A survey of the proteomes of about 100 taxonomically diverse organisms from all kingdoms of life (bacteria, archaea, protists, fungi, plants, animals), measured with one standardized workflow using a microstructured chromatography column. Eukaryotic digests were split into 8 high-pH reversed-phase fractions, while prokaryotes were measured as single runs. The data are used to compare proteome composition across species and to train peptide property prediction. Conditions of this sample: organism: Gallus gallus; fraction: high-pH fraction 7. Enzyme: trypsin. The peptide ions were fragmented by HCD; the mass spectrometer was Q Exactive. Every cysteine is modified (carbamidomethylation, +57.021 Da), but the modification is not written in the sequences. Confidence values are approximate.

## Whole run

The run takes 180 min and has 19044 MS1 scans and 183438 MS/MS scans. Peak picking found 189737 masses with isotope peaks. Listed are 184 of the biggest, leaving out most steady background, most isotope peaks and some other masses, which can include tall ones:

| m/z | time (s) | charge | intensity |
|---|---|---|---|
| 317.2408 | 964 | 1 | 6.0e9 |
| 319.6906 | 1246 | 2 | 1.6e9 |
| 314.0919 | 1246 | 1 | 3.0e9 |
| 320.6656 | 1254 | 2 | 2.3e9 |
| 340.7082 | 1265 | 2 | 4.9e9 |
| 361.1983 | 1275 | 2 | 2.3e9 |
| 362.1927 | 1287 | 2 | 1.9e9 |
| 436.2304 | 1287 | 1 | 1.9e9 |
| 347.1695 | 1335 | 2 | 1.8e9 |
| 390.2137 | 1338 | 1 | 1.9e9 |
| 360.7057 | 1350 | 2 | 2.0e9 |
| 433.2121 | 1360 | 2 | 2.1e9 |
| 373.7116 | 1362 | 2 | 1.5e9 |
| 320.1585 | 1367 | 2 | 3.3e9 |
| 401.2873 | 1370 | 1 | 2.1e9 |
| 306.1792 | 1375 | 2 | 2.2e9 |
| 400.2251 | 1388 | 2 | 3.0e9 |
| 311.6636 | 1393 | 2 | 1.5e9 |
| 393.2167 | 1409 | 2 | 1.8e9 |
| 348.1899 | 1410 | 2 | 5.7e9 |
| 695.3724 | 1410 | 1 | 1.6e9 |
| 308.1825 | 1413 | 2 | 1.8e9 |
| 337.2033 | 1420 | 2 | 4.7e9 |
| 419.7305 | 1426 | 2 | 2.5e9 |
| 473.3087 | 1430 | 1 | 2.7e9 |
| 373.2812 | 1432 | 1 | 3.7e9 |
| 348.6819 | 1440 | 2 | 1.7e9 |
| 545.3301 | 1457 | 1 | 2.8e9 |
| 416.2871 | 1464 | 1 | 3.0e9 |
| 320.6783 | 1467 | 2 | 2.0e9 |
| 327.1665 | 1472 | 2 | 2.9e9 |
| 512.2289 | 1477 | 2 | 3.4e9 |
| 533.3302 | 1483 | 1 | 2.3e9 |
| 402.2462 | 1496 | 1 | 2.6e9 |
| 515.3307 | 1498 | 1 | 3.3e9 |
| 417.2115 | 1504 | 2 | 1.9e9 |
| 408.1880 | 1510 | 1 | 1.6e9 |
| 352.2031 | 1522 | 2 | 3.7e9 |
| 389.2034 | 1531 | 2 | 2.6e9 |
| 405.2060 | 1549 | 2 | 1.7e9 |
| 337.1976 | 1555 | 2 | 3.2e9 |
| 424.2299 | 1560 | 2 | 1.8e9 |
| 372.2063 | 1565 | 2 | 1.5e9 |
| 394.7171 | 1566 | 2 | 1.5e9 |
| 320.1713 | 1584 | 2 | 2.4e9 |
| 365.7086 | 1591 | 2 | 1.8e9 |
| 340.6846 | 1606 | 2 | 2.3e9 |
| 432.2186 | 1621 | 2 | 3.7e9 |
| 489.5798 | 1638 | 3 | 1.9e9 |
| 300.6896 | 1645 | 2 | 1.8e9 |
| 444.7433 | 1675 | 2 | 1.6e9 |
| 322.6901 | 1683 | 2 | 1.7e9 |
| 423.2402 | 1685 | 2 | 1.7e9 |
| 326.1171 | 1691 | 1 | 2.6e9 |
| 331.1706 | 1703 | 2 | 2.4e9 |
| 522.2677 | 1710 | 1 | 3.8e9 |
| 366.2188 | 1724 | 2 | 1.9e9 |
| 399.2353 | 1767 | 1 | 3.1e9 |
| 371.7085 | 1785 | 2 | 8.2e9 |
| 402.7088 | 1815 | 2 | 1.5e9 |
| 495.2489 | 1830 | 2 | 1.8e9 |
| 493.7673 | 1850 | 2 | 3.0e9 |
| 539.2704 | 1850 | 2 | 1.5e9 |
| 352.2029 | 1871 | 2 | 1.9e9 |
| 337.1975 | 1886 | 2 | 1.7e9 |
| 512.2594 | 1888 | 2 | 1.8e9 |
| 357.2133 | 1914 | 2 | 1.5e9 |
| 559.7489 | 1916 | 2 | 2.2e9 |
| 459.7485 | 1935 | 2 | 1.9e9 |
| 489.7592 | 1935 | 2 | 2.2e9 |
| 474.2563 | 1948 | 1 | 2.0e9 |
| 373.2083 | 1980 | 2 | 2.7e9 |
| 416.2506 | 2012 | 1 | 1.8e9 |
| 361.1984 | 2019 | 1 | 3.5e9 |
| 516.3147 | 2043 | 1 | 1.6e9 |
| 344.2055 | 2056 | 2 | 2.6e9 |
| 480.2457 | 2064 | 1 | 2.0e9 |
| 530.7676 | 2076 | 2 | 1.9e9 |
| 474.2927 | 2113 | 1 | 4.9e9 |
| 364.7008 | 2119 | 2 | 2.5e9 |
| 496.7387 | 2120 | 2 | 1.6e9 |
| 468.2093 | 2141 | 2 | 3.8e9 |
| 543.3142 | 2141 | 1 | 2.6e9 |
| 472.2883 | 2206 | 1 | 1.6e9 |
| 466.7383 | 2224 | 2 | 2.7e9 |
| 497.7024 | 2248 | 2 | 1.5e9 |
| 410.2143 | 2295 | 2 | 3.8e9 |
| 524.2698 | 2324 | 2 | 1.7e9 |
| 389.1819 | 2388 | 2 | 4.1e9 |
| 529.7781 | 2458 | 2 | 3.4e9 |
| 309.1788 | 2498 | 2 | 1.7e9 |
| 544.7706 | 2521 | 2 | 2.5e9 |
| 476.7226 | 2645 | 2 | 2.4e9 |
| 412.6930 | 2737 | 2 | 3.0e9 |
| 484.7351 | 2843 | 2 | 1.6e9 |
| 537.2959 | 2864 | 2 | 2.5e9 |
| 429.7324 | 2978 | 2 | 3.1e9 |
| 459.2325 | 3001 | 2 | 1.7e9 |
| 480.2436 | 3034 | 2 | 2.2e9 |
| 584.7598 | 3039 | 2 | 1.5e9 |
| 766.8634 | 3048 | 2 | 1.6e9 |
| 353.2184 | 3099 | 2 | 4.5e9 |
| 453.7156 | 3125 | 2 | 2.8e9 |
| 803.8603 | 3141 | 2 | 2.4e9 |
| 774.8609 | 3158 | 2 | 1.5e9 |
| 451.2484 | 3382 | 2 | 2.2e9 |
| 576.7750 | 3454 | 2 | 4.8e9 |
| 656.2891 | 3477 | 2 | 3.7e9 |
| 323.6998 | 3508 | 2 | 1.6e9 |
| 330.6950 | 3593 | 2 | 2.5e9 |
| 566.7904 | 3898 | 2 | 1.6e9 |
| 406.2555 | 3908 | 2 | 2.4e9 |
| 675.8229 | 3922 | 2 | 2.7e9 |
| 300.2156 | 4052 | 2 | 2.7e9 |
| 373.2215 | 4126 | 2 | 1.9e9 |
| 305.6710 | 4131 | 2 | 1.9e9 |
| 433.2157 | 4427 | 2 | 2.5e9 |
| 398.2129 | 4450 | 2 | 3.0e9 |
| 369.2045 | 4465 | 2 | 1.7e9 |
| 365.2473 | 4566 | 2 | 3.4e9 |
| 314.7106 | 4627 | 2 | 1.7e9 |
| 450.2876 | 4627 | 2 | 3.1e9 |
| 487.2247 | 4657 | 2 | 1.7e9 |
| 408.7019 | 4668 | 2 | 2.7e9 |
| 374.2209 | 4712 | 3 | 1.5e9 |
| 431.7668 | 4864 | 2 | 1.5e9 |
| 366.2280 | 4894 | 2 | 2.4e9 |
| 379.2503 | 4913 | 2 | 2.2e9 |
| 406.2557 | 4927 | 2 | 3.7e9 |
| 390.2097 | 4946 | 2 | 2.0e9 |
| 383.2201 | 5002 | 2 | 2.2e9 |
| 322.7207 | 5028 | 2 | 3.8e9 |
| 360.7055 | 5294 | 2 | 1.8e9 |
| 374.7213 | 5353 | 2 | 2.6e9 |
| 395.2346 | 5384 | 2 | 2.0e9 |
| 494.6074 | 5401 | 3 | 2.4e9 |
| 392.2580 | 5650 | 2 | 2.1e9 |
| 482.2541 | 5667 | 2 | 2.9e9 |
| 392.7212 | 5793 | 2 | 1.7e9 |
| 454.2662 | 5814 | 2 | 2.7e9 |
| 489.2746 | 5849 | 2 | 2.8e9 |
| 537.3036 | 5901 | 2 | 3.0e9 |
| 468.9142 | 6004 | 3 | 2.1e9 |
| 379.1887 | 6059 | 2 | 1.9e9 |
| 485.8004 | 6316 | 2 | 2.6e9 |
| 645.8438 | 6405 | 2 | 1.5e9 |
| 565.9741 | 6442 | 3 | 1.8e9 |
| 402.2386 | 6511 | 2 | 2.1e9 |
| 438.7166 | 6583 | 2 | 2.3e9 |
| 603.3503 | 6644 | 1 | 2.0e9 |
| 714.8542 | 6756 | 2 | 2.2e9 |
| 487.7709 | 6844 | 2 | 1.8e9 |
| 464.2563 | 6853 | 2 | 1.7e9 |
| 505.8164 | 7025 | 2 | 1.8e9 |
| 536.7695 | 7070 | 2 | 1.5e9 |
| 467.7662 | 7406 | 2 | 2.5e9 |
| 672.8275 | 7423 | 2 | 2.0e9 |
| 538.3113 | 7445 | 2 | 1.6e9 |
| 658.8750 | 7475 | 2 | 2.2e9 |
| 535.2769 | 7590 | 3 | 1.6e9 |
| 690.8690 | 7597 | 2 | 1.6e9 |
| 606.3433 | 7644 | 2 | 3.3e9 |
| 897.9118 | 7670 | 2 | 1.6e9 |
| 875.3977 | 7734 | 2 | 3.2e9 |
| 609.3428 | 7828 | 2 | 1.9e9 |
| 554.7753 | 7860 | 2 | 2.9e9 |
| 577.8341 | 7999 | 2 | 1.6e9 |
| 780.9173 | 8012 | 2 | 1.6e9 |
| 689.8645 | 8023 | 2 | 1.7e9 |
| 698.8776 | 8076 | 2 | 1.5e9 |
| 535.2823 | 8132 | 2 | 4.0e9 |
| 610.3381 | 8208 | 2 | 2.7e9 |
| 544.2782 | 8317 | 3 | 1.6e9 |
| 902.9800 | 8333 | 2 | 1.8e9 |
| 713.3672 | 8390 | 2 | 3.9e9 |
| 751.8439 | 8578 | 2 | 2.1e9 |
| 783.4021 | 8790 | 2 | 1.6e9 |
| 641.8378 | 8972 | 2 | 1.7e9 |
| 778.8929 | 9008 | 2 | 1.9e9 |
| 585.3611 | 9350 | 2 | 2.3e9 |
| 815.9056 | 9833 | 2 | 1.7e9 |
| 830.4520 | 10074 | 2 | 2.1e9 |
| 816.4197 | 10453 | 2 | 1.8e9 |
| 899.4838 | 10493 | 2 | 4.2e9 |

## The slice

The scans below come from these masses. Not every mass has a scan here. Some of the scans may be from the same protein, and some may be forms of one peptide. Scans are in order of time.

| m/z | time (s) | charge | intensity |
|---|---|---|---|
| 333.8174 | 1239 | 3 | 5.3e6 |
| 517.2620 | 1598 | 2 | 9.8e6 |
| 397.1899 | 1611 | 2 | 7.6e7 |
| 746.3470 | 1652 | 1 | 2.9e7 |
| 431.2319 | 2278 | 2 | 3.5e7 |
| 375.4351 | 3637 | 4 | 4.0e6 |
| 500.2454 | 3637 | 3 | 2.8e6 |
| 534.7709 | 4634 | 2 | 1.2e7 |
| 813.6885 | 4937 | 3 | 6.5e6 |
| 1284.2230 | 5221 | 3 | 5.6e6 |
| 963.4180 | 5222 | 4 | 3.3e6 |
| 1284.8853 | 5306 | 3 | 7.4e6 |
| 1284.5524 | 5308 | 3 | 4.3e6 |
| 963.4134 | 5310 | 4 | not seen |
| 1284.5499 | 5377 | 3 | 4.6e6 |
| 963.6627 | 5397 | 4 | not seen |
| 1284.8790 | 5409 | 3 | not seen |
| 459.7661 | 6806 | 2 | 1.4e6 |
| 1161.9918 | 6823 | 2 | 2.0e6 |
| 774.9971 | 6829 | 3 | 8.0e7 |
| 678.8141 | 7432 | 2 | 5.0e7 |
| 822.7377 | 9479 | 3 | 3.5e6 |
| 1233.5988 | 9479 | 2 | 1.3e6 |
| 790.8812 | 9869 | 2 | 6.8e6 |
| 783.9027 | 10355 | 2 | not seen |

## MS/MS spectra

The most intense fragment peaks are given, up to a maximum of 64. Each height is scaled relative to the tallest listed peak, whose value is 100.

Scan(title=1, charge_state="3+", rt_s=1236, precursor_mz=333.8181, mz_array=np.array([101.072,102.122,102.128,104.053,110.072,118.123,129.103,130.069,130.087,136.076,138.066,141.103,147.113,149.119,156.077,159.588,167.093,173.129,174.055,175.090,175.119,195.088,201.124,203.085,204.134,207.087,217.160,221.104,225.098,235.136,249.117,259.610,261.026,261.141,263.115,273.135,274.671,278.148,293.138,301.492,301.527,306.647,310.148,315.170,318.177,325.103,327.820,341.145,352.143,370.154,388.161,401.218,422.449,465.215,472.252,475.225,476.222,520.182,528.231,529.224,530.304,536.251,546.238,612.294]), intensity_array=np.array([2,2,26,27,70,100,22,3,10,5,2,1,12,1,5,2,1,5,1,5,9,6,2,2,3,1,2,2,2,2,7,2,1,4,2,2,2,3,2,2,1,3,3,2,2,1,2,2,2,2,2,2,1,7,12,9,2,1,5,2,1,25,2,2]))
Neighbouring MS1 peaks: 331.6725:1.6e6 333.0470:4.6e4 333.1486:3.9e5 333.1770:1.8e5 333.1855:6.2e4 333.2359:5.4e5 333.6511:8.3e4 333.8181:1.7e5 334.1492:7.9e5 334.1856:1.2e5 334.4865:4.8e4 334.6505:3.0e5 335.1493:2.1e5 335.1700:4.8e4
Peaks accounted for:
110.072  immonium H
136.076  immonium Y
175.119  y_1
207.087  b_2-H2O
225.098  b_2
263.115  b_4²⁺
306.647  y_5²⁺
370.154  b_3-H2O
388.161  b_3
475.225  y_4
612.294  y_5
Peptide: HSYHGNER [doubtful]

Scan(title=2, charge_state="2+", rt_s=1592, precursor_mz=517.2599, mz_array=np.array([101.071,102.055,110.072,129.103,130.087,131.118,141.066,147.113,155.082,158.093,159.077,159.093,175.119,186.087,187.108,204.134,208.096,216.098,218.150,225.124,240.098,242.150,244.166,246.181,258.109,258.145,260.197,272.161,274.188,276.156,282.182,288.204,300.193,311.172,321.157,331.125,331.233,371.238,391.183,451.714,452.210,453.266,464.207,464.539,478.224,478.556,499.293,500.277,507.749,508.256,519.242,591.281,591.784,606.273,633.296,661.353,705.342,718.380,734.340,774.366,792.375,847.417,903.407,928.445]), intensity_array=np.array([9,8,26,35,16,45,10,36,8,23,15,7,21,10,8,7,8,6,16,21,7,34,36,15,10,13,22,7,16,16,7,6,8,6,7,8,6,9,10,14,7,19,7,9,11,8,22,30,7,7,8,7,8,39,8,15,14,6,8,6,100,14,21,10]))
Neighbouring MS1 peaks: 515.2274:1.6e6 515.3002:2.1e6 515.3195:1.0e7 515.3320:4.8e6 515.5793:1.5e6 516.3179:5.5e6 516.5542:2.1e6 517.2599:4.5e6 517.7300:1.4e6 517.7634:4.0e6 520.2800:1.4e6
Peaks accounted for:
101.071  immonium Q
102.055  immonium E
129.103  y_1-H2O
130.087  y_1-NH3
147.113  y_1
225.124  b_2-NH3
242.150  b_2
258.145  y_2-H2O
276.156  y_2
311.172  b_3-H2O
331.125  SQD internal
391.183  y_3
451.714  y_8-H2O²⁺
452.210  y_8-NH3²⁺
508.256  precursor-H2O²⁺
519.242  y_4
606.273  y_5
705.342  y_6
774.366  y_7-H2O
792.375  y_7
903.407  y_8-NH3
Peptide: LQSVSQDEK [confident]

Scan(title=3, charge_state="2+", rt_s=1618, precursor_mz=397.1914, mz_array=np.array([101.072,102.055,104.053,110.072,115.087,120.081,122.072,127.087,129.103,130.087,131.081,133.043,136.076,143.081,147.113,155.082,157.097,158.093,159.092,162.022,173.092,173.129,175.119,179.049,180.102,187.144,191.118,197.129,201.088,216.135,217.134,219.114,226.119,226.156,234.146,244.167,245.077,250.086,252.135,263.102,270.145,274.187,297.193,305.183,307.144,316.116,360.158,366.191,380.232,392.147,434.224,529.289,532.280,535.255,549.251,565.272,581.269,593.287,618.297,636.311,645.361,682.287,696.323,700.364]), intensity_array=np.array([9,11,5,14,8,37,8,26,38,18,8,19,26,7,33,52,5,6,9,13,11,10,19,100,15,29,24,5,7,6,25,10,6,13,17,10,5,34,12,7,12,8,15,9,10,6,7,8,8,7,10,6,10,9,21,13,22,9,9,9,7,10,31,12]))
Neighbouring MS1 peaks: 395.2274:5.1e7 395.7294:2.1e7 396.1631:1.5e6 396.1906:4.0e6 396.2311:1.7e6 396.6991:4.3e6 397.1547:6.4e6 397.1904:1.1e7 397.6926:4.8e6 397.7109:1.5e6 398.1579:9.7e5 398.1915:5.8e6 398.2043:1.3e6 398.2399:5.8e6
Peaks accounted for:
102.055  immonium E
120.081  immonium F
129.103  y_1-H2O
130.087  y_1-NH3
147.113  y_1
216.135  y_2-H2O
217.134  a_2
234.146  y_2
305.183  y_3
316.116  DEA internal
360.158  b_3
392.147  FDE internal
434.224  y_4
549.251  y_5
696.323  y_6
Peptide: PFDEASK [fairly confident]

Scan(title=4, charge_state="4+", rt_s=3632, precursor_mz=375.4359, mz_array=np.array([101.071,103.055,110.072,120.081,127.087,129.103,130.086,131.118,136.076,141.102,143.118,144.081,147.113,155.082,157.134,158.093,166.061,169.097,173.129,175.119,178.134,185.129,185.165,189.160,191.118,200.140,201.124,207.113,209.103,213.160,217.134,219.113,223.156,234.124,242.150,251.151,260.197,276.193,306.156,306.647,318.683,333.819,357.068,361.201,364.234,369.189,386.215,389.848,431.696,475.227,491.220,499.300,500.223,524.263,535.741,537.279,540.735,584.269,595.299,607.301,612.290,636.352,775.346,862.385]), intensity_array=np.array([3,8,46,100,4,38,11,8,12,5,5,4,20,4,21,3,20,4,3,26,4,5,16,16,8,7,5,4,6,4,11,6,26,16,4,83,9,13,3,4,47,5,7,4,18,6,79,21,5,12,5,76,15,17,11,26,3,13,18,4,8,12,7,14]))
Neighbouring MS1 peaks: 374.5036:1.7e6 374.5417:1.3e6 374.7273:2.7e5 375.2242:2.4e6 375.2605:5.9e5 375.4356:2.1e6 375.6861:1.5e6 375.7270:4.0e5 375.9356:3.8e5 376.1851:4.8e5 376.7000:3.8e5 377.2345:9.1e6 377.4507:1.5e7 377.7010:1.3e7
Peaks accounted for:
110.072  immonium H
120.081  immonium F
136.076  immonium Y
158.093  y_1-NH3
175.119  y_1
191.118  a_2
219.113  b_2
306.156  PAH internal
306.647  y_5²⁺
333.819  y_8³⁺
389.848  y_10³⁺
431.696  y_7²⁺
475.227  y_4
491.220  y_8-H2O²⁺
500.223  y_8²⁺
535.741  y_9²⁺
584.269  y_10²⁺
612.290  y_5
775.346  y_6
862.385  y_7
Peptide: FALPAHSYHGNER [confident]

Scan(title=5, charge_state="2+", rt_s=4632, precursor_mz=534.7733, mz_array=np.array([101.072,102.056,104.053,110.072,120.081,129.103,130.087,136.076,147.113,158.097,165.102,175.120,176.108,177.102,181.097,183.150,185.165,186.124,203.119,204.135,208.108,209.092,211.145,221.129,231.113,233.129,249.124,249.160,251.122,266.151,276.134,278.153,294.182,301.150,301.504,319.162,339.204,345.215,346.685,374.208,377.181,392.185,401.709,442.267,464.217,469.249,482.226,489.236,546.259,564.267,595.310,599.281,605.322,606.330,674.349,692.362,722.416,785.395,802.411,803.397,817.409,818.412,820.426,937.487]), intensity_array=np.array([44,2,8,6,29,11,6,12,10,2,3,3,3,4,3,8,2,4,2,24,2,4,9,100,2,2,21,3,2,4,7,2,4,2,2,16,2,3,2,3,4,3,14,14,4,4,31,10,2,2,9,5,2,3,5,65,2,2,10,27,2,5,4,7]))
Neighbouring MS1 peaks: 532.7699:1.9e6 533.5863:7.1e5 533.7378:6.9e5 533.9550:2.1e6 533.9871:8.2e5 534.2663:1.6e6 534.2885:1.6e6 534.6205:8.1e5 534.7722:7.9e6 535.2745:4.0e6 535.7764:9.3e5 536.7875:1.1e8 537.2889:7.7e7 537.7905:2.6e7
Peaks accounted for:
101.072  immonium Q
120.081  immonium F
129.103  y_1-H2O
130.087  y_1-NH3
136.076  immonium Y
147.113  y_1
183.150  PI-CO internal
186.124  y_2-H2O
204.135  y_2
211.145  PI internal
221.129  a_2
231.113  b_2-H2O
249.124  b_2
276.134  FQ internal
301.150  y_3-H2O
319.162  y_3
339.204  QPI internal
346.685  y_6²⁺
374.208  PIY internal
377.181  b_3
392.185  IYD internal
401.709  y_7-H2O²⁺
464.217  y_4-H2O
482.226  y_4
489.236  PIYD internal
546.259  PIYDG internal
595.310  y_5
674.349  y_6-H2O
692.362  y_6
802.411  y_7-H2O
803.397  y_7-NH3
820.426  y_7
Peptide: TFQPIYDGK [confident]

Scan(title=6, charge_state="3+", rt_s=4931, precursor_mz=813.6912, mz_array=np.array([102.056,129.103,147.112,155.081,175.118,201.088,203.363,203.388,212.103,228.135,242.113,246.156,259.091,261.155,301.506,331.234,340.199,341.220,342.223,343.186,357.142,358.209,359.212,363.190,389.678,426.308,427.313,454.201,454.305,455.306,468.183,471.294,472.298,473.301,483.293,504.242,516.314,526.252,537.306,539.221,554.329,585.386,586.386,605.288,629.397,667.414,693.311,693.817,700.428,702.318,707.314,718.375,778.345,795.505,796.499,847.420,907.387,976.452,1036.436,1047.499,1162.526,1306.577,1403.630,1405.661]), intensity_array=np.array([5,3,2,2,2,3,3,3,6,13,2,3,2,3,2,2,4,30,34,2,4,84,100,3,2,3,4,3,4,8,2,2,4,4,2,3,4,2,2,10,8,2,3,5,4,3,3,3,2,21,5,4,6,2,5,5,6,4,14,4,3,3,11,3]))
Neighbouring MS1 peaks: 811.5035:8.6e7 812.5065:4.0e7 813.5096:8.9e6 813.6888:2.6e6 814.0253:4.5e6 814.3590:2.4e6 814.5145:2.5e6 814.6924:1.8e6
Peaks accounted for:
102.056  immonium E
175.118  y_1
242.113  PGS internal
246.156  y_2
357.142  PGSD internal
389.678  b_9²⁺
454.201  b_10²⁺
468.183  b_5
504.242  y_4
539.221  b_6
605.288  y_5
693.311  y_13-H2O²⁺
693.817  y_13-H2O²⁺ isotope
702.318  y_13²⁺
707.314  b_8
718.375  y_6
778.345  b_9
847.420  y_7
907.387  b_10
976.452  y_8
1036.436  b_11
1047.499  y_9
1162.526  y_10
1306.577  y_12
1403.630  y_13
Peptide: SGHGEAPAAEEPGSDAEELTEEAR [confident]

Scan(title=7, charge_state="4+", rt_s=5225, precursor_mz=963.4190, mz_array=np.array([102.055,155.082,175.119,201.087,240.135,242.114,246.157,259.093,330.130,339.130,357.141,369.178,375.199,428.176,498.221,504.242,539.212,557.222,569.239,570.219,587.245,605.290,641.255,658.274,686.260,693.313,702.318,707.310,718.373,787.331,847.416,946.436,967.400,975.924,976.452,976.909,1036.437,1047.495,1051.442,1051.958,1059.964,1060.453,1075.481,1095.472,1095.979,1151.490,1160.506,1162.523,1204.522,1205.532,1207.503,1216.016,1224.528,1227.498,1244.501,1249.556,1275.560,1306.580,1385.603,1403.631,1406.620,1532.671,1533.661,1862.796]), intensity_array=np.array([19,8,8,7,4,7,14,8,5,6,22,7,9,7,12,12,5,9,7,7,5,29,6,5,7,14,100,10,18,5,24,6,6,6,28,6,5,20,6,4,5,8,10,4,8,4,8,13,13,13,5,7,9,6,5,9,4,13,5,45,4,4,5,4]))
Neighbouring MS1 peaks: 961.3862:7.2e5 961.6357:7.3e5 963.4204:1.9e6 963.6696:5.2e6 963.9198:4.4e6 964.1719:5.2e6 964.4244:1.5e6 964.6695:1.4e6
Compared with scan 6, this peptide measures about 1411.60 Da heavier. Shared peaks include that scan's y_6, y_7, y_8, y_9, y_10, y_12, y_13 and y_13²⁺. Shifted by that mass, divided by the ion's charge: scan 6's b_9²⁺ to 1095.472 (b_25²⁺ here).
Peaks accounted for:
102.055  immonium E
155.082  PG internal
175.119  y_1
201.087  AE internal
240.135  APA internal
242.114  PGS internal
246.157  y_2
259.093  EE internal
330.130  AEE internal
357.141  PGSD internal
369.178  EAPA internal
375.199  y_3
428.176  PGSDA internal
498.221  PAAEE internal
504.242  y_4
557.222  PGSDAE internal
569.239  b_7-H2O
570.219  b_7-NH3
587.245  b_7
605.290  y_5
641.255  b_8-NH3
658.274  b_8
693.313  y_13-H2O²⁺
702.318  y_13²⁺
718.373  y_6
787.331  b_9
847.416  y_7
967.400  b_22-NH3²⁺
975.924  b_22²⁺
976.452  y_8
1047.495  y_9
1051.442  b_24-NH3²⁺
1059.964  b_24²⁺
1095.472  b_25²⁺
1095.979  b_25²⁺ isotope
1151.490  b_26-NH3²⁺
1162.523  y_10
1216.016  b_27-NH3²⁺
1224.528  b_27²⁺
1227.498  b_14-NH3
1244.501  b_14
1249.556  y_11
1306.580  y_12
1385.603  y_13-H2O
1403.631  y_13
1532.671  y_14
Peptide: SAEGNGAAEQNGSAPASGHGEAPAAEEPGSDAEELTEEAR [confident]

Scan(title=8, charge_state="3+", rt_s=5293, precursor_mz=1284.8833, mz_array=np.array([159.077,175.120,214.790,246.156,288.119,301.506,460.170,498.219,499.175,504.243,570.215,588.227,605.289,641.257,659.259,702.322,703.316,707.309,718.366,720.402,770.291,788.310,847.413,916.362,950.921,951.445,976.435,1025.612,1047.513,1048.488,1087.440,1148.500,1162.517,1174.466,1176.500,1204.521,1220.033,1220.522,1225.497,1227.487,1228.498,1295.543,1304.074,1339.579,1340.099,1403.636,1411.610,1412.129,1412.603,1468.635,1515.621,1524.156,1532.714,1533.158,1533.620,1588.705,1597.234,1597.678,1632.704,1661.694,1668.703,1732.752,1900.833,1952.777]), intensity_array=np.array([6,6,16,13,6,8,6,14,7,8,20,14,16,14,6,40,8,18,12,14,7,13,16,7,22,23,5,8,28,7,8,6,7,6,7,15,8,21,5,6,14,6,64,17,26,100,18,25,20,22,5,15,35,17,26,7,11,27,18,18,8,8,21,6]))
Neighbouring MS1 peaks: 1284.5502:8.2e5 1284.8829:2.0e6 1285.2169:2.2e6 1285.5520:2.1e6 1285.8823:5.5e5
Peaks accounted for:
159.077  b_2
175.120  y_1
246.156  y_2
288.119  b_3
460.170  b_5
498.219  PAAEE internal
499.175  b_6-H2O
504.243  y_4
570.215  b_7-H2O
588.227  b_7
605.289  y_5
641.257  b_8-H2O
659.259  b_8
702.322  y_13²⁺
718.366  y_6
770.291  b_9-H2O
788.310  b_9
847.413  y_7
916.362  b_10
950.921  y_18²⁺
1047.513  y_9
1087.440  b_12
1162.517  y_10
1174.466  b_13
1176.500  y_23²⁺
1220.033  y_24²⁺
1227.487  b_14-H2O
1228.498  b_14-H2O isotope
1295.543  y_26-NH3²⁺
1304.074  y_26²⁺
1339.579  y_27²⁺
1403.636  y_13
1411.610  y_29²⁺
1468.635  y_30²⁺
1515.621  y_14-NH3
1524.156  y_31-NH3²⁺
1588.705  y_32-NH3²⁺
1632.704  y_33²⁺
1661.694  y_15
1732.752  y_16
1900.833  y_18
Peptide: SAEGN[+0.9840]GAAEQNGSAPASGHGEAPAAEEPGSDAEELTEEAR at M+1 [fairly confident]

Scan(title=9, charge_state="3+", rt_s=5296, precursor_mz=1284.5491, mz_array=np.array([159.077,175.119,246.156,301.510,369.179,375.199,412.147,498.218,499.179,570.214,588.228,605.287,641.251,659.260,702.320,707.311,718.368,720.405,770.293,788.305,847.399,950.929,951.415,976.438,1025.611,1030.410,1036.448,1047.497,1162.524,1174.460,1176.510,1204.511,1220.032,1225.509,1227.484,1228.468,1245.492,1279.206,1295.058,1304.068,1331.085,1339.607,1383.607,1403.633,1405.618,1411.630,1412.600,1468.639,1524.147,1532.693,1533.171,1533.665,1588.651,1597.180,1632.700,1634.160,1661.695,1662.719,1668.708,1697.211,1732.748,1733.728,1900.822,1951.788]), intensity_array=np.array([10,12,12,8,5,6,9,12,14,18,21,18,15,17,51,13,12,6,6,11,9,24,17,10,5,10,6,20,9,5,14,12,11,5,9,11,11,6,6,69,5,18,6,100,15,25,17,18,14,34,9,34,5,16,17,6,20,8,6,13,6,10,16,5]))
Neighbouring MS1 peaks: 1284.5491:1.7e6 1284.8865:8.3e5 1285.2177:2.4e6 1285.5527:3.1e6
Against scan 7, the neutral mass is about 0.98 Da heavier. Recurring here: scan 7's y_5, y_6, y_7, y_9, y_10, y_13, y_13²⁺ and y_14. Shifted by that mass: scan 7's b_7 to 588.228, b_8 to 659.260, b_9 to 788.305, b_14 to 1245.492.
Peaks accounted for:
159.077  b_2
175.119  y_1
246.156  y_2
369.179  EAPA internal
375.199  y_3
498.218  PAAEE internal
499.179  b_6-H2O
570.214  b_7-H2O
588.228  b_7
605.287  y_5
641.251  b_8-H2O
659.260  b_8
702.320  y_13²⁺
718.368  y_6
770.293  b_9-H2O
788.305  b_9
847.399  y_7
950.929  y_18²⁺
1030.410  b_11
1047.497  y_9
1162.524  y_10
1174.460  b_13
1176.510  y_23²⁺
1220.032  y_24²⁺
1227.484  b_14-H2O
1228.468  b_14-NH3
1245.492  b_14
1295.058  y_26-H2O²⁺
1304.068  y_26²⁺
1331.085  y_27-NH3²⁺
1339.607  y_27²⁺
1403.633  y_13
1411.630  y_29²⁺
1468.639  y_30²⁺
1524.147  y_31-NH3²⁺
1532.693  y_14
1588.651  y_32-NH3²⁺
1597.180  y_32²⁺
1632.700  y_33²⁺
1661.695  y_15
1732.748  y_16
1733.728  b_20-H2O
1900.822  y_18
1951.788  b_22
Peptide: SAEGN[+0.9840]GAAEQNGSAPASGHGEAPAAEEPGSDAEELTEEAR [fairly confident]

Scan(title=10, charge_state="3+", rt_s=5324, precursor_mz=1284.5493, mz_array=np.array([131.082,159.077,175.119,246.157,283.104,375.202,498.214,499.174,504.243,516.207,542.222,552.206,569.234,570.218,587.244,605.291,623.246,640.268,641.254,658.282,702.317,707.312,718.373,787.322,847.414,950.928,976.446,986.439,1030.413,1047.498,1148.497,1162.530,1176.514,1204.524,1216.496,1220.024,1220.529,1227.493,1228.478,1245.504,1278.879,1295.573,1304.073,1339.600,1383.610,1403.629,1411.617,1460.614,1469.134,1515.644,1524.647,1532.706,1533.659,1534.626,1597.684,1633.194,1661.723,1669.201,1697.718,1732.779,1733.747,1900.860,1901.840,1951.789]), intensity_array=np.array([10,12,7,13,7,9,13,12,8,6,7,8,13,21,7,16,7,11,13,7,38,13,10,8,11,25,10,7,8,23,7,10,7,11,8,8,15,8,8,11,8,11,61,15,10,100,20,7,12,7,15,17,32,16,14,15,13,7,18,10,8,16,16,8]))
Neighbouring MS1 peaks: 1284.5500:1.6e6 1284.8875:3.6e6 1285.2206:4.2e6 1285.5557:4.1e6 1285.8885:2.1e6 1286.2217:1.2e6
The same precursor as scan 9 and at about the same time. A modification may sit on another residue here, which would move the fragments between the two sites. Shared peaks include that scan's y_16, y_18, y_18²⁺, y_23²⁺, y_24²⁺, y_26²⁺, y_27²⁺ and y_29²⁺.
Peaks accounted for:
131.082  a_2
159.077  b_2
175.119  y_1
246.157  y_2
375.202  y_3
499.174  b_6-NH3
504.243  y_4
516.207  b_6
569.234  b_7-H2O
570.218  b_7-NH3
587.244  b_7
605.291  y_5
640.268  b_8-H2O
641.254  b_8-NH3
658.282  b_8
702.317  y_13²⁺
718.373  y_6
787.322  b_9
847.414  y_7
950.928  y_18²⁺
976.446  y_8
986.439  y_19²⁺
1030.413  b_11
1047.498  y_9
1162.530  y_10
1176.514  y_23²⁺
1216.496  b_27-NH3²⁺
1220.024  y_24²⁺
1220.529  y_24²⁺ isotope
1227.493  b_14-H2O
1228.478  b_14-NH3
1245.504  b_14
1278.879  precursor-NH3³⁺
1295.573  y_26-NH3²⁺
1304.073  y_26²⁺
1339.600  y_27²⁺
1403.629  y_13
1411.617  y_29²⁺
1460.614  y_30-NH3²⁺
1469.134  y_30²⁺
1515.644  y_14-NH3
1524.647  y_31-NH3²⁺
1597.684  y_32²⁺
1633.194  y_33²⁺
1661.723  y_15
1732.779  y_16
1900.860  y_18
1951.789  b_22
Peptide: SAEGNGAAEQN[+0.9840]GSAPASGHGEAPAAEEPGSDAEELTEEAR [confident]

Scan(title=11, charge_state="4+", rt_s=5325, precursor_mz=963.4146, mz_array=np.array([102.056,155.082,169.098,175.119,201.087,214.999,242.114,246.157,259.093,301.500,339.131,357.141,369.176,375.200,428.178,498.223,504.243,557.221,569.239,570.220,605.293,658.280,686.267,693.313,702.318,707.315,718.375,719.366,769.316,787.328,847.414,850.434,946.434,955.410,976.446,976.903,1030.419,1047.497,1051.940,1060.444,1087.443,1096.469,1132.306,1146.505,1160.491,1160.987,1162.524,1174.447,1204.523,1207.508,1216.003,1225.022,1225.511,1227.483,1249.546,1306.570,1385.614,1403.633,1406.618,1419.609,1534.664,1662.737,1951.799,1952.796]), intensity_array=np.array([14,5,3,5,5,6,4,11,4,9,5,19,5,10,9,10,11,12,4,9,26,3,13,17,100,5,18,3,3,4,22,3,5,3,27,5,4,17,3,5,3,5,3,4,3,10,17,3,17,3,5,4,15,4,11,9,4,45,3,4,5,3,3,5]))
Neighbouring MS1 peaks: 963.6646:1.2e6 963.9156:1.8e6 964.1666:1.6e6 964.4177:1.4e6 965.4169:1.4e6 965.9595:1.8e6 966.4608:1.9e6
The same precursor as scan 7, but 2 min later. Shared peaks include scan 7's y_6, y_7, y_9, y_10, y_11, y_12, y_13 and y_13²⁺.
Peaks accounted for:
102.056  immonium E
155.082  PG internal
169.098  AP internal
175.119  y_1
201.087  AE internal
242.114  PGS internal
246.157  y_2
259.093  EE internal
357.141  PGSD internal
369.176  EAPA internal
375.200  y_3
428.178  PGSDA internal
498.223  PAAEE internal
504.243  y_4
557.221  PGSDAE internal
569.239  b_7-H2O
570.220  b_7-NH3
605.293  y_5
658.280  b_8
693.313  y_13-H2O²⁺
702.318  y_13²⁺
718.375  y_6
769.316  b_9-H2O
787.328  b_9
847.414  y_7
1047.497  y_9
1162.524  y_10
1216.003  b_27-NH3²⁺
1227.483  b_14-NH3
1249.546  y_11
1306.570  y_12
1385.614  y_13-H2O
1403.633  y_13
Peptide: SAEGNGAAEQNGSAPASGHGEAPAAEEPGSDAEELTEEAR [fairly confident]

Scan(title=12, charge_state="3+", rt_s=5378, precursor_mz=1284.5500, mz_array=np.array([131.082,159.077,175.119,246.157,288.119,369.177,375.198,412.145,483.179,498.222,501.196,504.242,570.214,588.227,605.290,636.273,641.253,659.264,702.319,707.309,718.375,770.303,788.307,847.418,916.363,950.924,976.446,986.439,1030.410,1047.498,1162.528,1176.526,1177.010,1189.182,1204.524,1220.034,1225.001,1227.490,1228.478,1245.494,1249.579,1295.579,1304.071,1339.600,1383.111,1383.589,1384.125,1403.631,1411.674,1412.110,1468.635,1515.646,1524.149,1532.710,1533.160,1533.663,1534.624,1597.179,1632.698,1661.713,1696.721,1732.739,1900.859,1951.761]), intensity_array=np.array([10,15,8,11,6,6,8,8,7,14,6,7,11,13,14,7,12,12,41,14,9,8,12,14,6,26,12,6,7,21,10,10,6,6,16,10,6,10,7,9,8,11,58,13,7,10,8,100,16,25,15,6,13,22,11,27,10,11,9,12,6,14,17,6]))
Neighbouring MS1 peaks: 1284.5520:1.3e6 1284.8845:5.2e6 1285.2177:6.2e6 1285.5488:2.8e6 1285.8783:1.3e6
Same precursor as scan 10. A modification may sit on another residue here, which would move the fragments between the two sites. Shared peaks include scan 10's y_15, y_18, y_18²⁺, y_19²⁺, y_23²⁺, y_24²⁺, y_26²⁺ and y_27²⁺.
Peaks accounted for:
131.082  a_2
159.077  b_2
175.119  y_1
246.157  y_2
288.119  b_3
369.177  EAPA internal
375.198  y_3
498.222  PAAEE internal
504.242  y_4
570.214  b_7-H2O
588.227  b_7
605.290  y_5
641.253  b_8-H2O
659.264  b_8
702.319  y_13²⁺
718.375  y_6
770.303  b_9-H2O
788.307  b_9
847.418  y_7
916.363  b_10
950.924  y_18²⁺
976.446  y_8
986.439  y_19²⁺
1030.410  b_11
1047.498  y_9
1162.528  y_10
1176.526  y_23²⁺
1220.034  y_24²⁺
1225.001  b_27²⁺
1227.490  b_14-H2O
1228.478  b_14-NH3
1245.494  b_14
1295.579  y_26-NH3²⁺
1304.071  y_26²⁺
1339.600  y_27²⁺
1383.111  y_28²⁺
1403.631  y_13
1468.635  y_30²⁺
1515.646  y_14-NH3
1524.149  y_31-NH3²⁺
1597.179  y_32²⁺
1632.698  y_33²⁺
1661.713  y_15
1696.721  y_35²⁺
1732.739  y_16
1900.859  y_18
Peptide: SAEGN[+0.9840]GAAEQNGSAPASGHGEAPAAEEPGSDAEELTEEAR [fairly confident]

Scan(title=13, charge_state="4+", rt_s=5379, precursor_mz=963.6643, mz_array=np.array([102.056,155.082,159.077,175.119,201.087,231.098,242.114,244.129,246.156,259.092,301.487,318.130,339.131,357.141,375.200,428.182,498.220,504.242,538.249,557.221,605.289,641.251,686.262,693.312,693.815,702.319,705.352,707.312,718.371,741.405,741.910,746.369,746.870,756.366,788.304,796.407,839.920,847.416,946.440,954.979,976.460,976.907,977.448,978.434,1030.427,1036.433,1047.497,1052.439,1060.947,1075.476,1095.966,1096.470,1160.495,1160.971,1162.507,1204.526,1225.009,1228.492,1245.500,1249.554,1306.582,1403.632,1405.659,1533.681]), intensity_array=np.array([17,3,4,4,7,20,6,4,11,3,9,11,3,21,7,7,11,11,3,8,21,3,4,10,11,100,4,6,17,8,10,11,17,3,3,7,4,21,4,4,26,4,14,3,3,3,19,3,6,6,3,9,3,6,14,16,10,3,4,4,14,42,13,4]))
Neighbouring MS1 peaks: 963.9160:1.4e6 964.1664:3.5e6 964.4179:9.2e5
The same neutral mass as scan 12, in a different charge state and at about the same time. The peaks in common include scan 12's y_4, y_5, y_6, y_7, y_8, y_9, y_13 and y_13²⁺.
Peaks accounted for:
102.056  immonium E
155.082  PG internal
159.077  b_2
175.119  y_1
201.087  AE internal
231.098  TE internal
242.114  PGS internal
246.156  y_2
259.092  EE internal
357.141  PGSD internal
375.200  y_3
498.220  PAAEE internal
504.242  y_4
557.221  PGSDAE internal
605.289  y_5
641.251  b_8-H2O
693.312  y_13-H2O²⁺
693.815  y_13-NH3²⁺
702.319  y_13²⁺
718.371  y_6
788.304  b_9
847.416  y_7
976.460  y_8
977.448  y_19-H2O²⁺
1047.497  y_9
1095.966  b_25²⁺
1160.495  b_26²⁺
1225.009  b_27²⁺
1245.500  b_14
1249.554  y_11
1306.582  y_12
1403.632  y_13
Peptide: SAEGN[+0.9840]GAAEQNGSAPASGHGEAPAAEEPGSDAEELTEEAR [leaning]; SAEGNGAAEQN[+0.9840]GSAPASGHGEAPAAEEPGSDAEELTEEAR [doubtful]

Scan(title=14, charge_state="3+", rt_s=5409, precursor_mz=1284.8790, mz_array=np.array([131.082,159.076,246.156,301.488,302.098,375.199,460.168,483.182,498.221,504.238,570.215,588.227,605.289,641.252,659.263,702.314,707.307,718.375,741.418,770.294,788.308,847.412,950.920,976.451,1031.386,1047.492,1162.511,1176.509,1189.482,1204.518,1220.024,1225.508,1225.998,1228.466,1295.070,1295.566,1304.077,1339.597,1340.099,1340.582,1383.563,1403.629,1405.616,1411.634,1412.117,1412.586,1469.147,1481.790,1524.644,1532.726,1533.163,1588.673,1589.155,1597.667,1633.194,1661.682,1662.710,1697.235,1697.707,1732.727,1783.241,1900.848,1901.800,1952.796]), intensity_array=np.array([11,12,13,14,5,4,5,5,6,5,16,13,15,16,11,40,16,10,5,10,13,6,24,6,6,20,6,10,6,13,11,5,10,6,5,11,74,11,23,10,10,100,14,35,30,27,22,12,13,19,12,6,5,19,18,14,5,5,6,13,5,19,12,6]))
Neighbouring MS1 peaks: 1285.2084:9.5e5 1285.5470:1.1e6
Peaks accounted for:
131.082  a_2
159.076  b_2
246.156  y_2
302.098  EGN[+0.9840] internal
375.199  y_3
460.168  b_5
498.221  PAAEE internal
504.238  y_4
570.215  b_7-H2O
588.227  b_7
605.289  y_5
641.252  b_8-H2O
659.263  b_8
702.314  y_13²⁺
718.375  y_6
770.294  b_9-H2O
788.308  b_9
847.412  y_7
950.920  y_18²⁺
976.451  y_8
1047.492  y_9
1162.511  y_10
1176.509  y_23²⁺
1220.024  y_24²⁺
1228.466  b_14-NH3
1295.070  y_26-H2O²⁺
1295.566  y_26-NH3²⁺
1304.077  y_26²⁺
1339.597  y_27²⁺
1340.099  y_27²⁺ isotope
1403.629  y_13
1411.634  y_29²⁺
1588.673  y_32-NH3²⁺
1661.682  y_15
1732.727  y_16
1900.848  y_18
Peptide: SAEGN[+0.9840]GAAEQNGSAPASGHGEAPAAEEPGSDAEELTEEAR at M+1 [fairly confident]

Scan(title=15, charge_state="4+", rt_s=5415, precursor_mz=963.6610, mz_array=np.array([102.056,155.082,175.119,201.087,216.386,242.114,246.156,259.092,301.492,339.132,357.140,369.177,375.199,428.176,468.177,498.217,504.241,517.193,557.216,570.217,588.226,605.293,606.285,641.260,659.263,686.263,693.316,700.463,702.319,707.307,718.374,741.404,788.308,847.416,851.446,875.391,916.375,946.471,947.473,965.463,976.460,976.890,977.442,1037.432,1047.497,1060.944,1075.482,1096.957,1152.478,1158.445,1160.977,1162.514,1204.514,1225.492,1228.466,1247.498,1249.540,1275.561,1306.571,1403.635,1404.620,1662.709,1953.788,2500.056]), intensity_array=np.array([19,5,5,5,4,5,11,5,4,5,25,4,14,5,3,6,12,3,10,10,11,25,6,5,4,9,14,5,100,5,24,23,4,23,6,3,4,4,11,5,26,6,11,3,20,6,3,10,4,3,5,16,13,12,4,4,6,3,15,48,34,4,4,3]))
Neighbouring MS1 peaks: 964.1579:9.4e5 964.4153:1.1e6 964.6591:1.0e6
The same neutral mass as scan 9, in a different charge state, but 2 min later. Recurring here: that scan's y_3, y_5, y_6, y_7, y_9, y_10, y_13 and y_13²⁺.
Peaks accounted for:
102.056  immonium E
155.082  PG internal
175.119  y_1
201.087  AE internal
242.114  PGS internal
246.156  y_2
259.092  EE internal
357.140  PGSD internal
369.177  EAPA internal
375.199  y_3
428.176  PGSDA internal
498.217  PAAEE internal
504.241  y_4
517.193  b_6
570.217  b_7-H2O
588.226  b_7
605.293  y_5
641.260  b_8-H2O
659.263  b_8
693.316  y_13-H2O²⁺
702.319  y_13²⁺
718.374  y_6
788.308  b_9
847.416  y_7
916.375  b_10
976.460  y_8
977.442  y_19-H2O²⁺
1047.497  y_9
1162.514  y_10
1228.466  b_14-NH3
1306.571  y_12
1403.635  y_13
Peptide: SAEGN[+0.9840]GAAEQNGSAPASGHGEAPAAEEPGSDAEELTEEAR [leaning]

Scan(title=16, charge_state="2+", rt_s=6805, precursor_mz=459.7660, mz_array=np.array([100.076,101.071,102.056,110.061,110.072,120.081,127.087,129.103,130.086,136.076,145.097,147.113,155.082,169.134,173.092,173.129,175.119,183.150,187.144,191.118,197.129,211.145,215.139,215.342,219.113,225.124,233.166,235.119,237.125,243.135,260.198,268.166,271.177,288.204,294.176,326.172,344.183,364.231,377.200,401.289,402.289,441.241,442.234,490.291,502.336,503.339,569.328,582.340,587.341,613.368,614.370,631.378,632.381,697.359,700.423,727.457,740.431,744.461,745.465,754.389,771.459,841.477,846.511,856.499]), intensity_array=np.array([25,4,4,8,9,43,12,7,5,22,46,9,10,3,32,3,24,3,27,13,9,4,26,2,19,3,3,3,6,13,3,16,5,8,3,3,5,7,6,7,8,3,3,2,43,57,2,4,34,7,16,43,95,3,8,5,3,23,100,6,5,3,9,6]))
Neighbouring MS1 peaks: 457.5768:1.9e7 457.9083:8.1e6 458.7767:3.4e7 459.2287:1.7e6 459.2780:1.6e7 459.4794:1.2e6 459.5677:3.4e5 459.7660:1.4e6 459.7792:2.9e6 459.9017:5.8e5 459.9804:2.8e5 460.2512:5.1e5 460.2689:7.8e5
Peaks accounted for:
102.056  immonium E
120.081  immonium F
129.103  y_1-H2O
130.086  y_1-NH3
147.113  y_1
191.118  a_2
219.113  b_2
294.176  y_5²⁺
377.200  y_3
490.291  y_4
569.328  y_5-H2O
587.341  y_5
700.423  y_6
771.459  y_7
Peptide: FAIPLTEK [fairly confident]

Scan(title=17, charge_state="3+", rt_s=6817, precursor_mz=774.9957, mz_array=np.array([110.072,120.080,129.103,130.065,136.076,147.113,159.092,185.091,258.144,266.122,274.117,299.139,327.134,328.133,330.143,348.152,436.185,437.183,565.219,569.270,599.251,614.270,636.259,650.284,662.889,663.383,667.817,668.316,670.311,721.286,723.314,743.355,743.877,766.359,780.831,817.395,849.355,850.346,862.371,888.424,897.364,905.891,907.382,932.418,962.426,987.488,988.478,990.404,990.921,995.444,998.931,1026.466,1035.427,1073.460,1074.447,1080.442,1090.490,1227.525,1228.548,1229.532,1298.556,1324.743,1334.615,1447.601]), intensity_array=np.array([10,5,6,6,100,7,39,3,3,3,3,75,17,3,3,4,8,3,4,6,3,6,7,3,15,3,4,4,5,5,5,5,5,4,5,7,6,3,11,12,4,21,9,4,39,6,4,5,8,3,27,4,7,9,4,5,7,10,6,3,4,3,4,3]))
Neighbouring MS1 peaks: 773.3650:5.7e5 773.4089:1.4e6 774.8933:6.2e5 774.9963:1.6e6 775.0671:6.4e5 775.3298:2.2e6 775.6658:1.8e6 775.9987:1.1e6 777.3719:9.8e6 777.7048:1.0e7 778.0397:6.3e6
Peaks accounted for:
110.072  immonium H
120.080  immonium F
129.103  y_1-H2O
130.065  y_2-NH3²⁺
136.076  immonium Y
147.113  y_1
159.092  immonium W
258.144  y_2-H2O
266.122  HQ internal
274.117  y_4-H2O²⁺
299.139  a_2
327.134  b_2
436.185  y_3
437.183  YWS internal
565.219  y_4
614.270  y_10²⁺
636.259  y_5
721.286  b_11-NH3²⁺
723.314  y_12²⁺
780.831  y_13²⁺
862.371  y_14²⁺
897.364  y_15-NH3²⁺
905.891  y_15²⁺
962.426  y_8
990.404  y_16-NH3²⁺
998.931  y_16²⁺
1073.460  y_9-NH3
1080.442  y_17²⁺
1090.490  y_9
1227.525  y_10
1298.556  y_11
Peptide: YYWSYDFAHQPTQAECEK [confident]

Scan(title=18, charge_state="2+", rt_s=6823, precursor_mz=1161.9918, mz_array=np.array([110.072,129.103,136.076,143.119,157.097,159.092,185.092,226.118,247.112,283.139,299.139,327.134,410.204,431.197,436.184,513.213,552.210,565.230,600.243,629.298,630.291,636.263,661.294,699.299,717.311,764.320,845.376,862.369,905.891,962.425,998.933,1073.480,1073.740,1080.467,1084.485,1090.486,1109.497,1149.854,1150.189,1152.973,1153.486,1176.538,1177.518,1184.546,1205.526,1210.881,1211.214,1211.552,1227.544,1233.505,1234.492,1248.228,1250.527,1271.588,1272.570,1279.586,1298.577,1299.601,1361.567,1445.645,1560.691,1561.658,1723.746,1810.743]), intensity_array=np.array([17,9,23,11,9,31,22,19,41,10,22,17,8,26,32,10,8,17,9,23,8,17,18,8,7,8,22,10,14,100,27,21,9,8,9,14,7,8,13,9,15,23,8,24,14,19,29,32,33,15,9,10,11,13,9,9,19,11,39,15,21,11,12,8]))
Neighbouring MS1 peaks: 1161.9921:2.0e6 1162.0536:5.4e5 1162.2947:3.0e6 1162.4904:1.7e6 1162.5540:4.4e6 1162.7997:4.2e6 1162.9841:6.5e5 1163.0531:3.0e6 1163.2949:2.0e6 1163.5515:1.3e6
Same neutral mass as scan 17, at another charge and at about the same time. Recurring here: that scan's y_5, y_8, y_9, y_10, y_11, y_14²⁺, y_15²⁺ and y_16²⁺.
Peaks accounted for:
110.072  immonium H
129.103  y_1-H2O
136.076  immonium Y
159.092  immonium W
226.118  QP internal
299.139  a_2
327.134  b_2
436.184  y_3
513.213  b_3
552.210  WSYD internal
565.230  y_4
600.243  b_4
636.263  y_5
764.320  y_6
862.369  y_14²⁺
905.891  y_15²⁺
962.425  y_8
998.933  y_16²⁺
1080.467  y_17²⁺
1090.486  y_9
1152.973  precursor-H2O²⁺
1153.486  precursor-NH3²⁺
1227.544  y_10
1233.505  b_9
1298.577  y_11
1361.567  b_10
1445.645  y_12
1560.691  y_13
1723.746  y_14
1810.743  y_15
Peptide: YYWSYDFAHQPTQAECEK [confident]

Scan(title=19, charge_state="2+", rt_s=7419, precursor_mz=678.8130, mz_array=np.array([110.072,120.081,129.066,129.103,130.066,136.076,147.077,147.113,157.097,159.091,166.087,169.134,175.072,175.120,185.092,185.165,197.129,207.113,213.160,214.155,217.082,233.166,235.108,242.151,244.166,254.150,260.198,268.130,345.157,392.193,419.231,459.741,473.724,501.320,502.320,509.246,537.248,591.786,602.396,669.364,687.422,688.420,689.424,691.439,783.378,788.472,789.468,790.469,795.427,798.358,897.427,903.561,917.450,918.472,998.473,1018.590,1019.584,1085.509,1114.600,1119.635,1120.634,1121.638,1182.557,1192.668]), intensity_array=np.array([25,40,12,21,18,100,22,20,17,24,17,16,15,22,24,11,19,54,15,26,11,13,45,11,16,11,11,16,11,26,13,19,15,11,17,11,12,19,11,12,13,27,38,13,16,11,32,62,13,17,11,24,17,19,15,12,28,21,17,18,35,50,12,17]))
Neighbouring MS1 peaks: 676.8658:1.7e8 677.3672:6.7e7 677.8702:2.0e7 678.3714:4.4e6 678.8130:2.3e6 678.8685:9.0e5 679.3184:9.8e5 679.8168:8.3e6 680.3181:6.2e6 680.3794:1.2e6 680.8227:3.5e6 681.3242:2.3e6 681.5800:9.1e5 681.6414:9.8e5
Peaks accounted for:
110.072  immonium H
120.081  immonium F
136.076  immonium Y
147.077  a_2
166.087  y_1
175.072  b_2
537.248  y_4
591.786  y_10²⁺
798.358  y_6
897.427  y_7
998.473  y_8
1085.509  y_9
1182.557  y_10
Peptide: SSPSTVFNHYAF [fairly confident]

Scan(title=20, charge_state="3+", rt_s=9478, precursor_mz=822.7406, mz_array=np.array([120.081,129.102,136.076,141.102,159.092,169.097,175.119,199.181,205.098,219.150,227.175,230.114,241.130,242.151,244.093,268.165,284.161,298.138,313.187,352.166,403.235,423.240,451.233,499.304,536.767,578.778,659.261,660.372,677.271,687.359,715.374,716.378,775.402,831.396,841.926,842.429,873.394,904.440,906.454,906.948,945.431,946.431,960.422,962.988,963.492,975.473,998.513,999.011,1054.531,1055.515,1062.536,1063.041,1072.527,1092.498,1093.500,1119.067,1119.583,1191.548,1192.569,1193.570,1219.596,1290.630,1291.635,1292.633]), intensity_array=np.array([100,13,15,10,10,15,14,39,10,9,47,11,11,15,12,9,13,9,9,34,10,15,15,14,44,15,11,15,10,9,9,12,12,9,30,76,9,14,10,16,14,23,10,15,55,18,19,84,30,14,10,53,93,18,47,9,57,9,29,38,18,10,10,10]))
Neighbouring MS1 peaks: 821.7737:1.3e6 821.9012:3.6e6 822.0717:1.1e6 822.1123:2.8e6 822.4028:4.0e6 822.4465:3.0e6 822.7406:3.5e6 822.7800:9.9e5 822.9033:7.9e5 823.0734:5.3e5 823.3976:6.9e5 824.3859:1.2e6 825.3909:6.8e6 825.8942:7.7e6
Peaks accounted for:
120.081  immonium F
129.102  y_1-H2O
268.165  APV internal
284.161  PVS internal
298.138  PAE internal
403.235  y_3
536.767  y_10²⁺
659.261  b_8-H2O
660.372  y_6
677.271  b_8
775.402  y_7
873.394  b_10
904.440  y_8
960.422  b_11
975.473  y_9
1054.531  y_10-H2O
1055.515  b_12-H2O
1072.527  y_10
1219.596  y_11
1290.630  y_12
1291.635  y_12 isotope
1292.633  y_12 2nd isotope
Peptide: GAGMGMTAPVSITAFPAEDGSLQQK at M+2 [fairly confident]

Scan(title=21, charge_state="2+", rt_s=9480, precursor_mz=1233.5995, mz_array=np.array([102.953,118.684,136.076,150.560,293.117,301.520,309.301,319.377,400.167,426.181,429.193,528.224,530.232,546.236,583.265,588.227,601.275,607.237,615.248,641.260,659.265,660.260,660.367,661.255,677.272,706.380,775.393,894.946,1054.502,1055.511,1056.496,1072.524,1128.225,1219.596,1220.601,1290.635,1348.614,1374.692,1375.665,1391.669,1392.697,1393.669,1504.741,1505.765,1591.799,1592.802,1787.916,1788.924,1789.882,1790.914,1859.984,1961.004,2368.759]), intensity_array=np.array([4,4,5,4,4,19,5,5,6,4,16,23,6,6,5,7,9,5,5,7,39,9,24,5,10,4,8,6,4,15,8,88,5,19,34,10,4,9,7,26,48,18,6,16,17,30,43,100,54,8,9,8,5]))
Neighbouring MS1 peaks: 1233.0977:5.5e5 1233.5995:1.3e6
Peaks accounted for:
588.227  b_7-H2O
659.265  b_8-H2O
660.367  y_6
677.272  b_8
775.393  y_7
1054.502  y_10-H2O
1055.511  b_12-H2O
1072.524  y_10
1219.596  y_11
1220.601  y_11 isotope
1290.635  y_12
1391.669  y_13
1591.799  y_15
1592.802  y_15 isotope
1787.916  y_17
1788.924  y_17 isotope
Peptide: GAGMGMTAPVSITAFPAEDGSLQQK at M+2 [fairly confident]

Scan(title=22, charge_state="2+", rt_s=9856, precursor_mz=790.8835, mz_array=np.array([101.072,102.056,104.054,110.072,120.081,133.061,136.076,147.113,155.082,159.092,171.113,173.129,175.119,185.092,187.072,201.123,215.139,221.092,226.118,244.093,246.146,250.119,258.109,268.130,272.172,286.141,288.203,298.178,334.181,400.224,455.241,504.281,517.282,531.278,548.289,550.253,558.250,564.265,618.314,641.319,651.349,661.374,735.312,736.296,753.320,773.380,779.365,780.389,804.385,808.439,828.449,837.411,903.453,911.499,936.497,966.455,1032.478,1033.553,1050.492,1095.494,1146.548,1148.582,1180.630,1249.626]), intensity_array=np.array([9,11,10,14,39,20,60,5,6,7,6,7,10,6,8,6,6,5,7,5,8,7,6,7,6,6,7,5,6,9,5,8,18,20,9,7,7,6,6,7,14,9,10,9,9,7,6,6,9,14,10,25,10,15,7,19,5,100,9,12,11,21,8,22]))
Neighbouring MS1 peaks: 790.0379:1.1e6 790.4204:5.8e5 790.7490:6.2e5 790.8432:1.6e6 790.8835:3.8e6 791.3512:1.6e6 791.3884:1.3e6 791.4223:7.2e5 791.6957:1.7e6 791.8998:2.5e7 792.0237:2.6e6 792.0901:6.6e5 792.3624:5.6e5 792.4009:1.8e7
Peaks accounted for:
102.056  a_1
120.081  immonium F
133.061  y_1
187.072  b_2
246.146  y_2
258.109  b_3
268.130  PST-H2O internal
286.141  PST internal
298.178  PLS internal
531.278  y_5
618.314  y_6
735.312  b_7-H2O
736.296  b_7-NH3
753.320  b_7
828.449  y_8
1032.478  b_10-H2O
1050.492  b_10
Peptide: EGAFSNFPLSPSTIN [confident]

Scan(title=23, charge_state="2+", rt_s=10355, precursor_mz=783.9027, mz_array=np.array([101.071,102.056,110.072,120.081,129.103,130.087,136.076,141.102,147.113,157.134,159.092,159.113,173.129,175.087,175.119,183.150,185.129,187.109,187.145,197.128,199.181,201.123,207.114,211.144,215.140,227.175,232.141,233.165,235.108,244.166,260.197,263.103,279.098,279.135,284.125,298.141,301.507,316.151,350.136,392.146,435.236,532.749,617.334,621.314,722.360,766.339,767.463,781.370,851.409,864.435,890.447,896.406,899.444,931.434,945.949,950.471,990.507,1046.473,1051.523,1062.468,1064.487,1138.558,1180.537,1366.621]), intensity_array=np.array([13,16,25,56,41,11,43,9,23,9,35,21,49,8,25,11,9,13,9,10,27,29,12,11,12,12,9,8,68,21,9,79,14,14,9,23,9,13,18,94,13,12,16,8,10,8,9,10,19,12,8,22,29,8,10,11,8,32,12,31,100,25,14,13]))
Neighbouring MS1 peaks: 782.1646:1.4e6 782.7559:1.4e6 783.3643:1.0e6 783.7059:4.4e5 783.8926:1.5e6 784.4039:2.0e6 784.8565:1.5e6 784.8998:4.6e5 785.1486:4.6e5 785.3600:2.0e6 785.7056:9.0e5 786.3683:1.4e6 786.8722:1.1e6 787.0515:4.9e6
Peaks accounted for:
102.056  immonium E
136.076  immonium Y
159.092  immonium W
175.119  y_1
298.141  b_3-H2O
316.151  b_3
435.236  y_3
621.314  y_4
722.360  y_5
851.409  y_6
950.471  y_7
1051.523  y_8
1138.558  y_9
Peptide: N[+0.9840]SLLSTVETWPYR [leaning]; NSLLSTVETWPYR at M+1 [doubtful]

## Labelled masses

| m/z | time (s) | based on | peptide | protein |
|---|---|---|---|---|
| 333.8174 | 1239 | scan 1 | HSYHGNER (only a guess) | VTN, if the peptide is right |
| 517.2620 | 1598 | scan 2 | LQSVSQDEK | Nucleolar RNA helicase 2 (A0A8V0ZTR5) |
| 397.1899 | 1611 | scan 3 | PFDEASK | HEBP1 |
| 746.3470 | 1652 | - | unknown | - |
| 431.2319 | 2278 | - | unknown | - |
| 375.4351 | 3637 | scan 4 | FALPAHSYHGNER | VTN |
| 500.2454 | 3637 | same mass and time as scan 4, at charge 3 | FALPAHSYHGNER | VTN |
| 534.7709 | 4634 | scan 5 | TFQPIYDGK | Nucleolar RNA helicase 2 (A0A8V0ZTR5) |
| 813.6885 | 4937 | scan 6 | SGHGEAPAAEEPGSDAEELTEEAR | Nucleolar RNA helicase 2 (A0A8V0ZTR5) |
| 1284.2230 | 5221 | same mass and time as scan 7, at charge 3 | SAEGNGAAEQNGSAPASGHGEAPAAEEPGSDAEELTEEAR | Nucleolar RNA helicase 2 (A0A8V0ZTR5) |
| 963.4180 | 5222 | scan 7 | SAEGNGAAEQNGSAPASGHGEAPAAEEPGSDAEELTEEAR | Nucleolar RNA helicase 2 (A0A8V0ZTR5) |
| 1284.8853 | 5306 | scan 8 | SAEGN[+0.9840]GAAEQNGSAPASGHGEAPAAEEPGSDAEELTEEAR at M+1 | Nucleolar RNA helicase 2 (A0A8V0ZTR5) |
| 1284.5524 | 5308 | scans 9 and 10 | SAEGNGAAEQN[+0.9840]GSAPASGHGEAPAAEEPGSDAEELTEEAR | Nucleolar RNA helicase 2 (A0A8V0ZTR5) |
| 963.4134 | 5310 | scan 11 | SAEGNGAAEQNGSAPASGHGEAPAAEEPGSDAEELTEEAR | Nucleolar RNA helicase 2 (A0A8V0ZTR5) |
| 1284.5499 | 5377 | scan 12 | SAEGN[+0.9840]GAAEQNGSAPASGHGEAPAAEEPGSDAEELTEEAR | Nucleolar RNA helicase 2 (A0A8V0ZTR5) |
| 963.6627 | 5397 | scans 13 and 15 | SAEGN[+0.9840]GAAEQNGSAPASGHGEAPAAEEPGSDAEELTEEAR (uncertain) | Nucleolar RNA helicase 2 (A0A8V0ZTR5), if the peptide is right |
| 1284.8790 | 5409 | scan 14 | SAEGN[+0.9840]GAAEQNGSAPASGHGEAPAAEEPGSDAEELTEEAR at M+1 | Nucleolar RNA helicase 2 (A0A8V0ZTR5) |
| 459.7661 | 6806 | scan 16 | FAIPLTEK | Nucleolar RNA helicase 2 (A0A8V0ZTR5) |
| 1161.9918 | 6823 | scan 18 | YYWSYDFAHQPTQAECEK | VTN |
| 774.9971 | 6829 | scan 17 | YYWSYDFAHQPTQAECEK | VTN |
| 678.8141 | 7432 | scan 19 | SSPSTVFNHYAF | VTN |
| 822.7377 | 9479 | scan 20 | GAGMGMTAPVSITAFPAEDGSLQQK at M+2 | HEBP1 |
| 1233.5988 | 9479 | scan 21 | GAGMGMTAPVSITAFPAEDGSLQQK at M+2 | HEBP1 |
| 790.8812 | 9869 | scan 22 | EGAFSNFPLSPSTIN | Nucleolar RNA helicase 2 (A0A8V0ZTR5) |
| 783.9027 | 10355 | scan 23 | N[+0.9840]SLLSTVETWPYR (uncertain) | HEBP1 |

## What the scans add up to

- Scans 2, 5, 6, 7, 8, 9, 10, 11, 12, 14, 16 and 22: 6 peptides of Nucleolar RNA helicase 2 (LOC423693, A0A8V0ZTR5). These scans cover residues 80-134, 151-159 and 175-191 of its 686 residues. Scans 13 and 15 may belong here too.
- Scans 3, 20, 21 and 23: 3 peptides of Heme-binding protein 1 (HEBP1, Q5ZMB2). These scans cover residues 7-19, 50-56 and 73-97 of its 189 residues.
- Scans 4, 17, 18 and 19: 3 peptides of Vitronectin (VTN, O12945). These scans cover residues 256-268 and 276-305 of its 453 residues. Scan 1 may belong here too.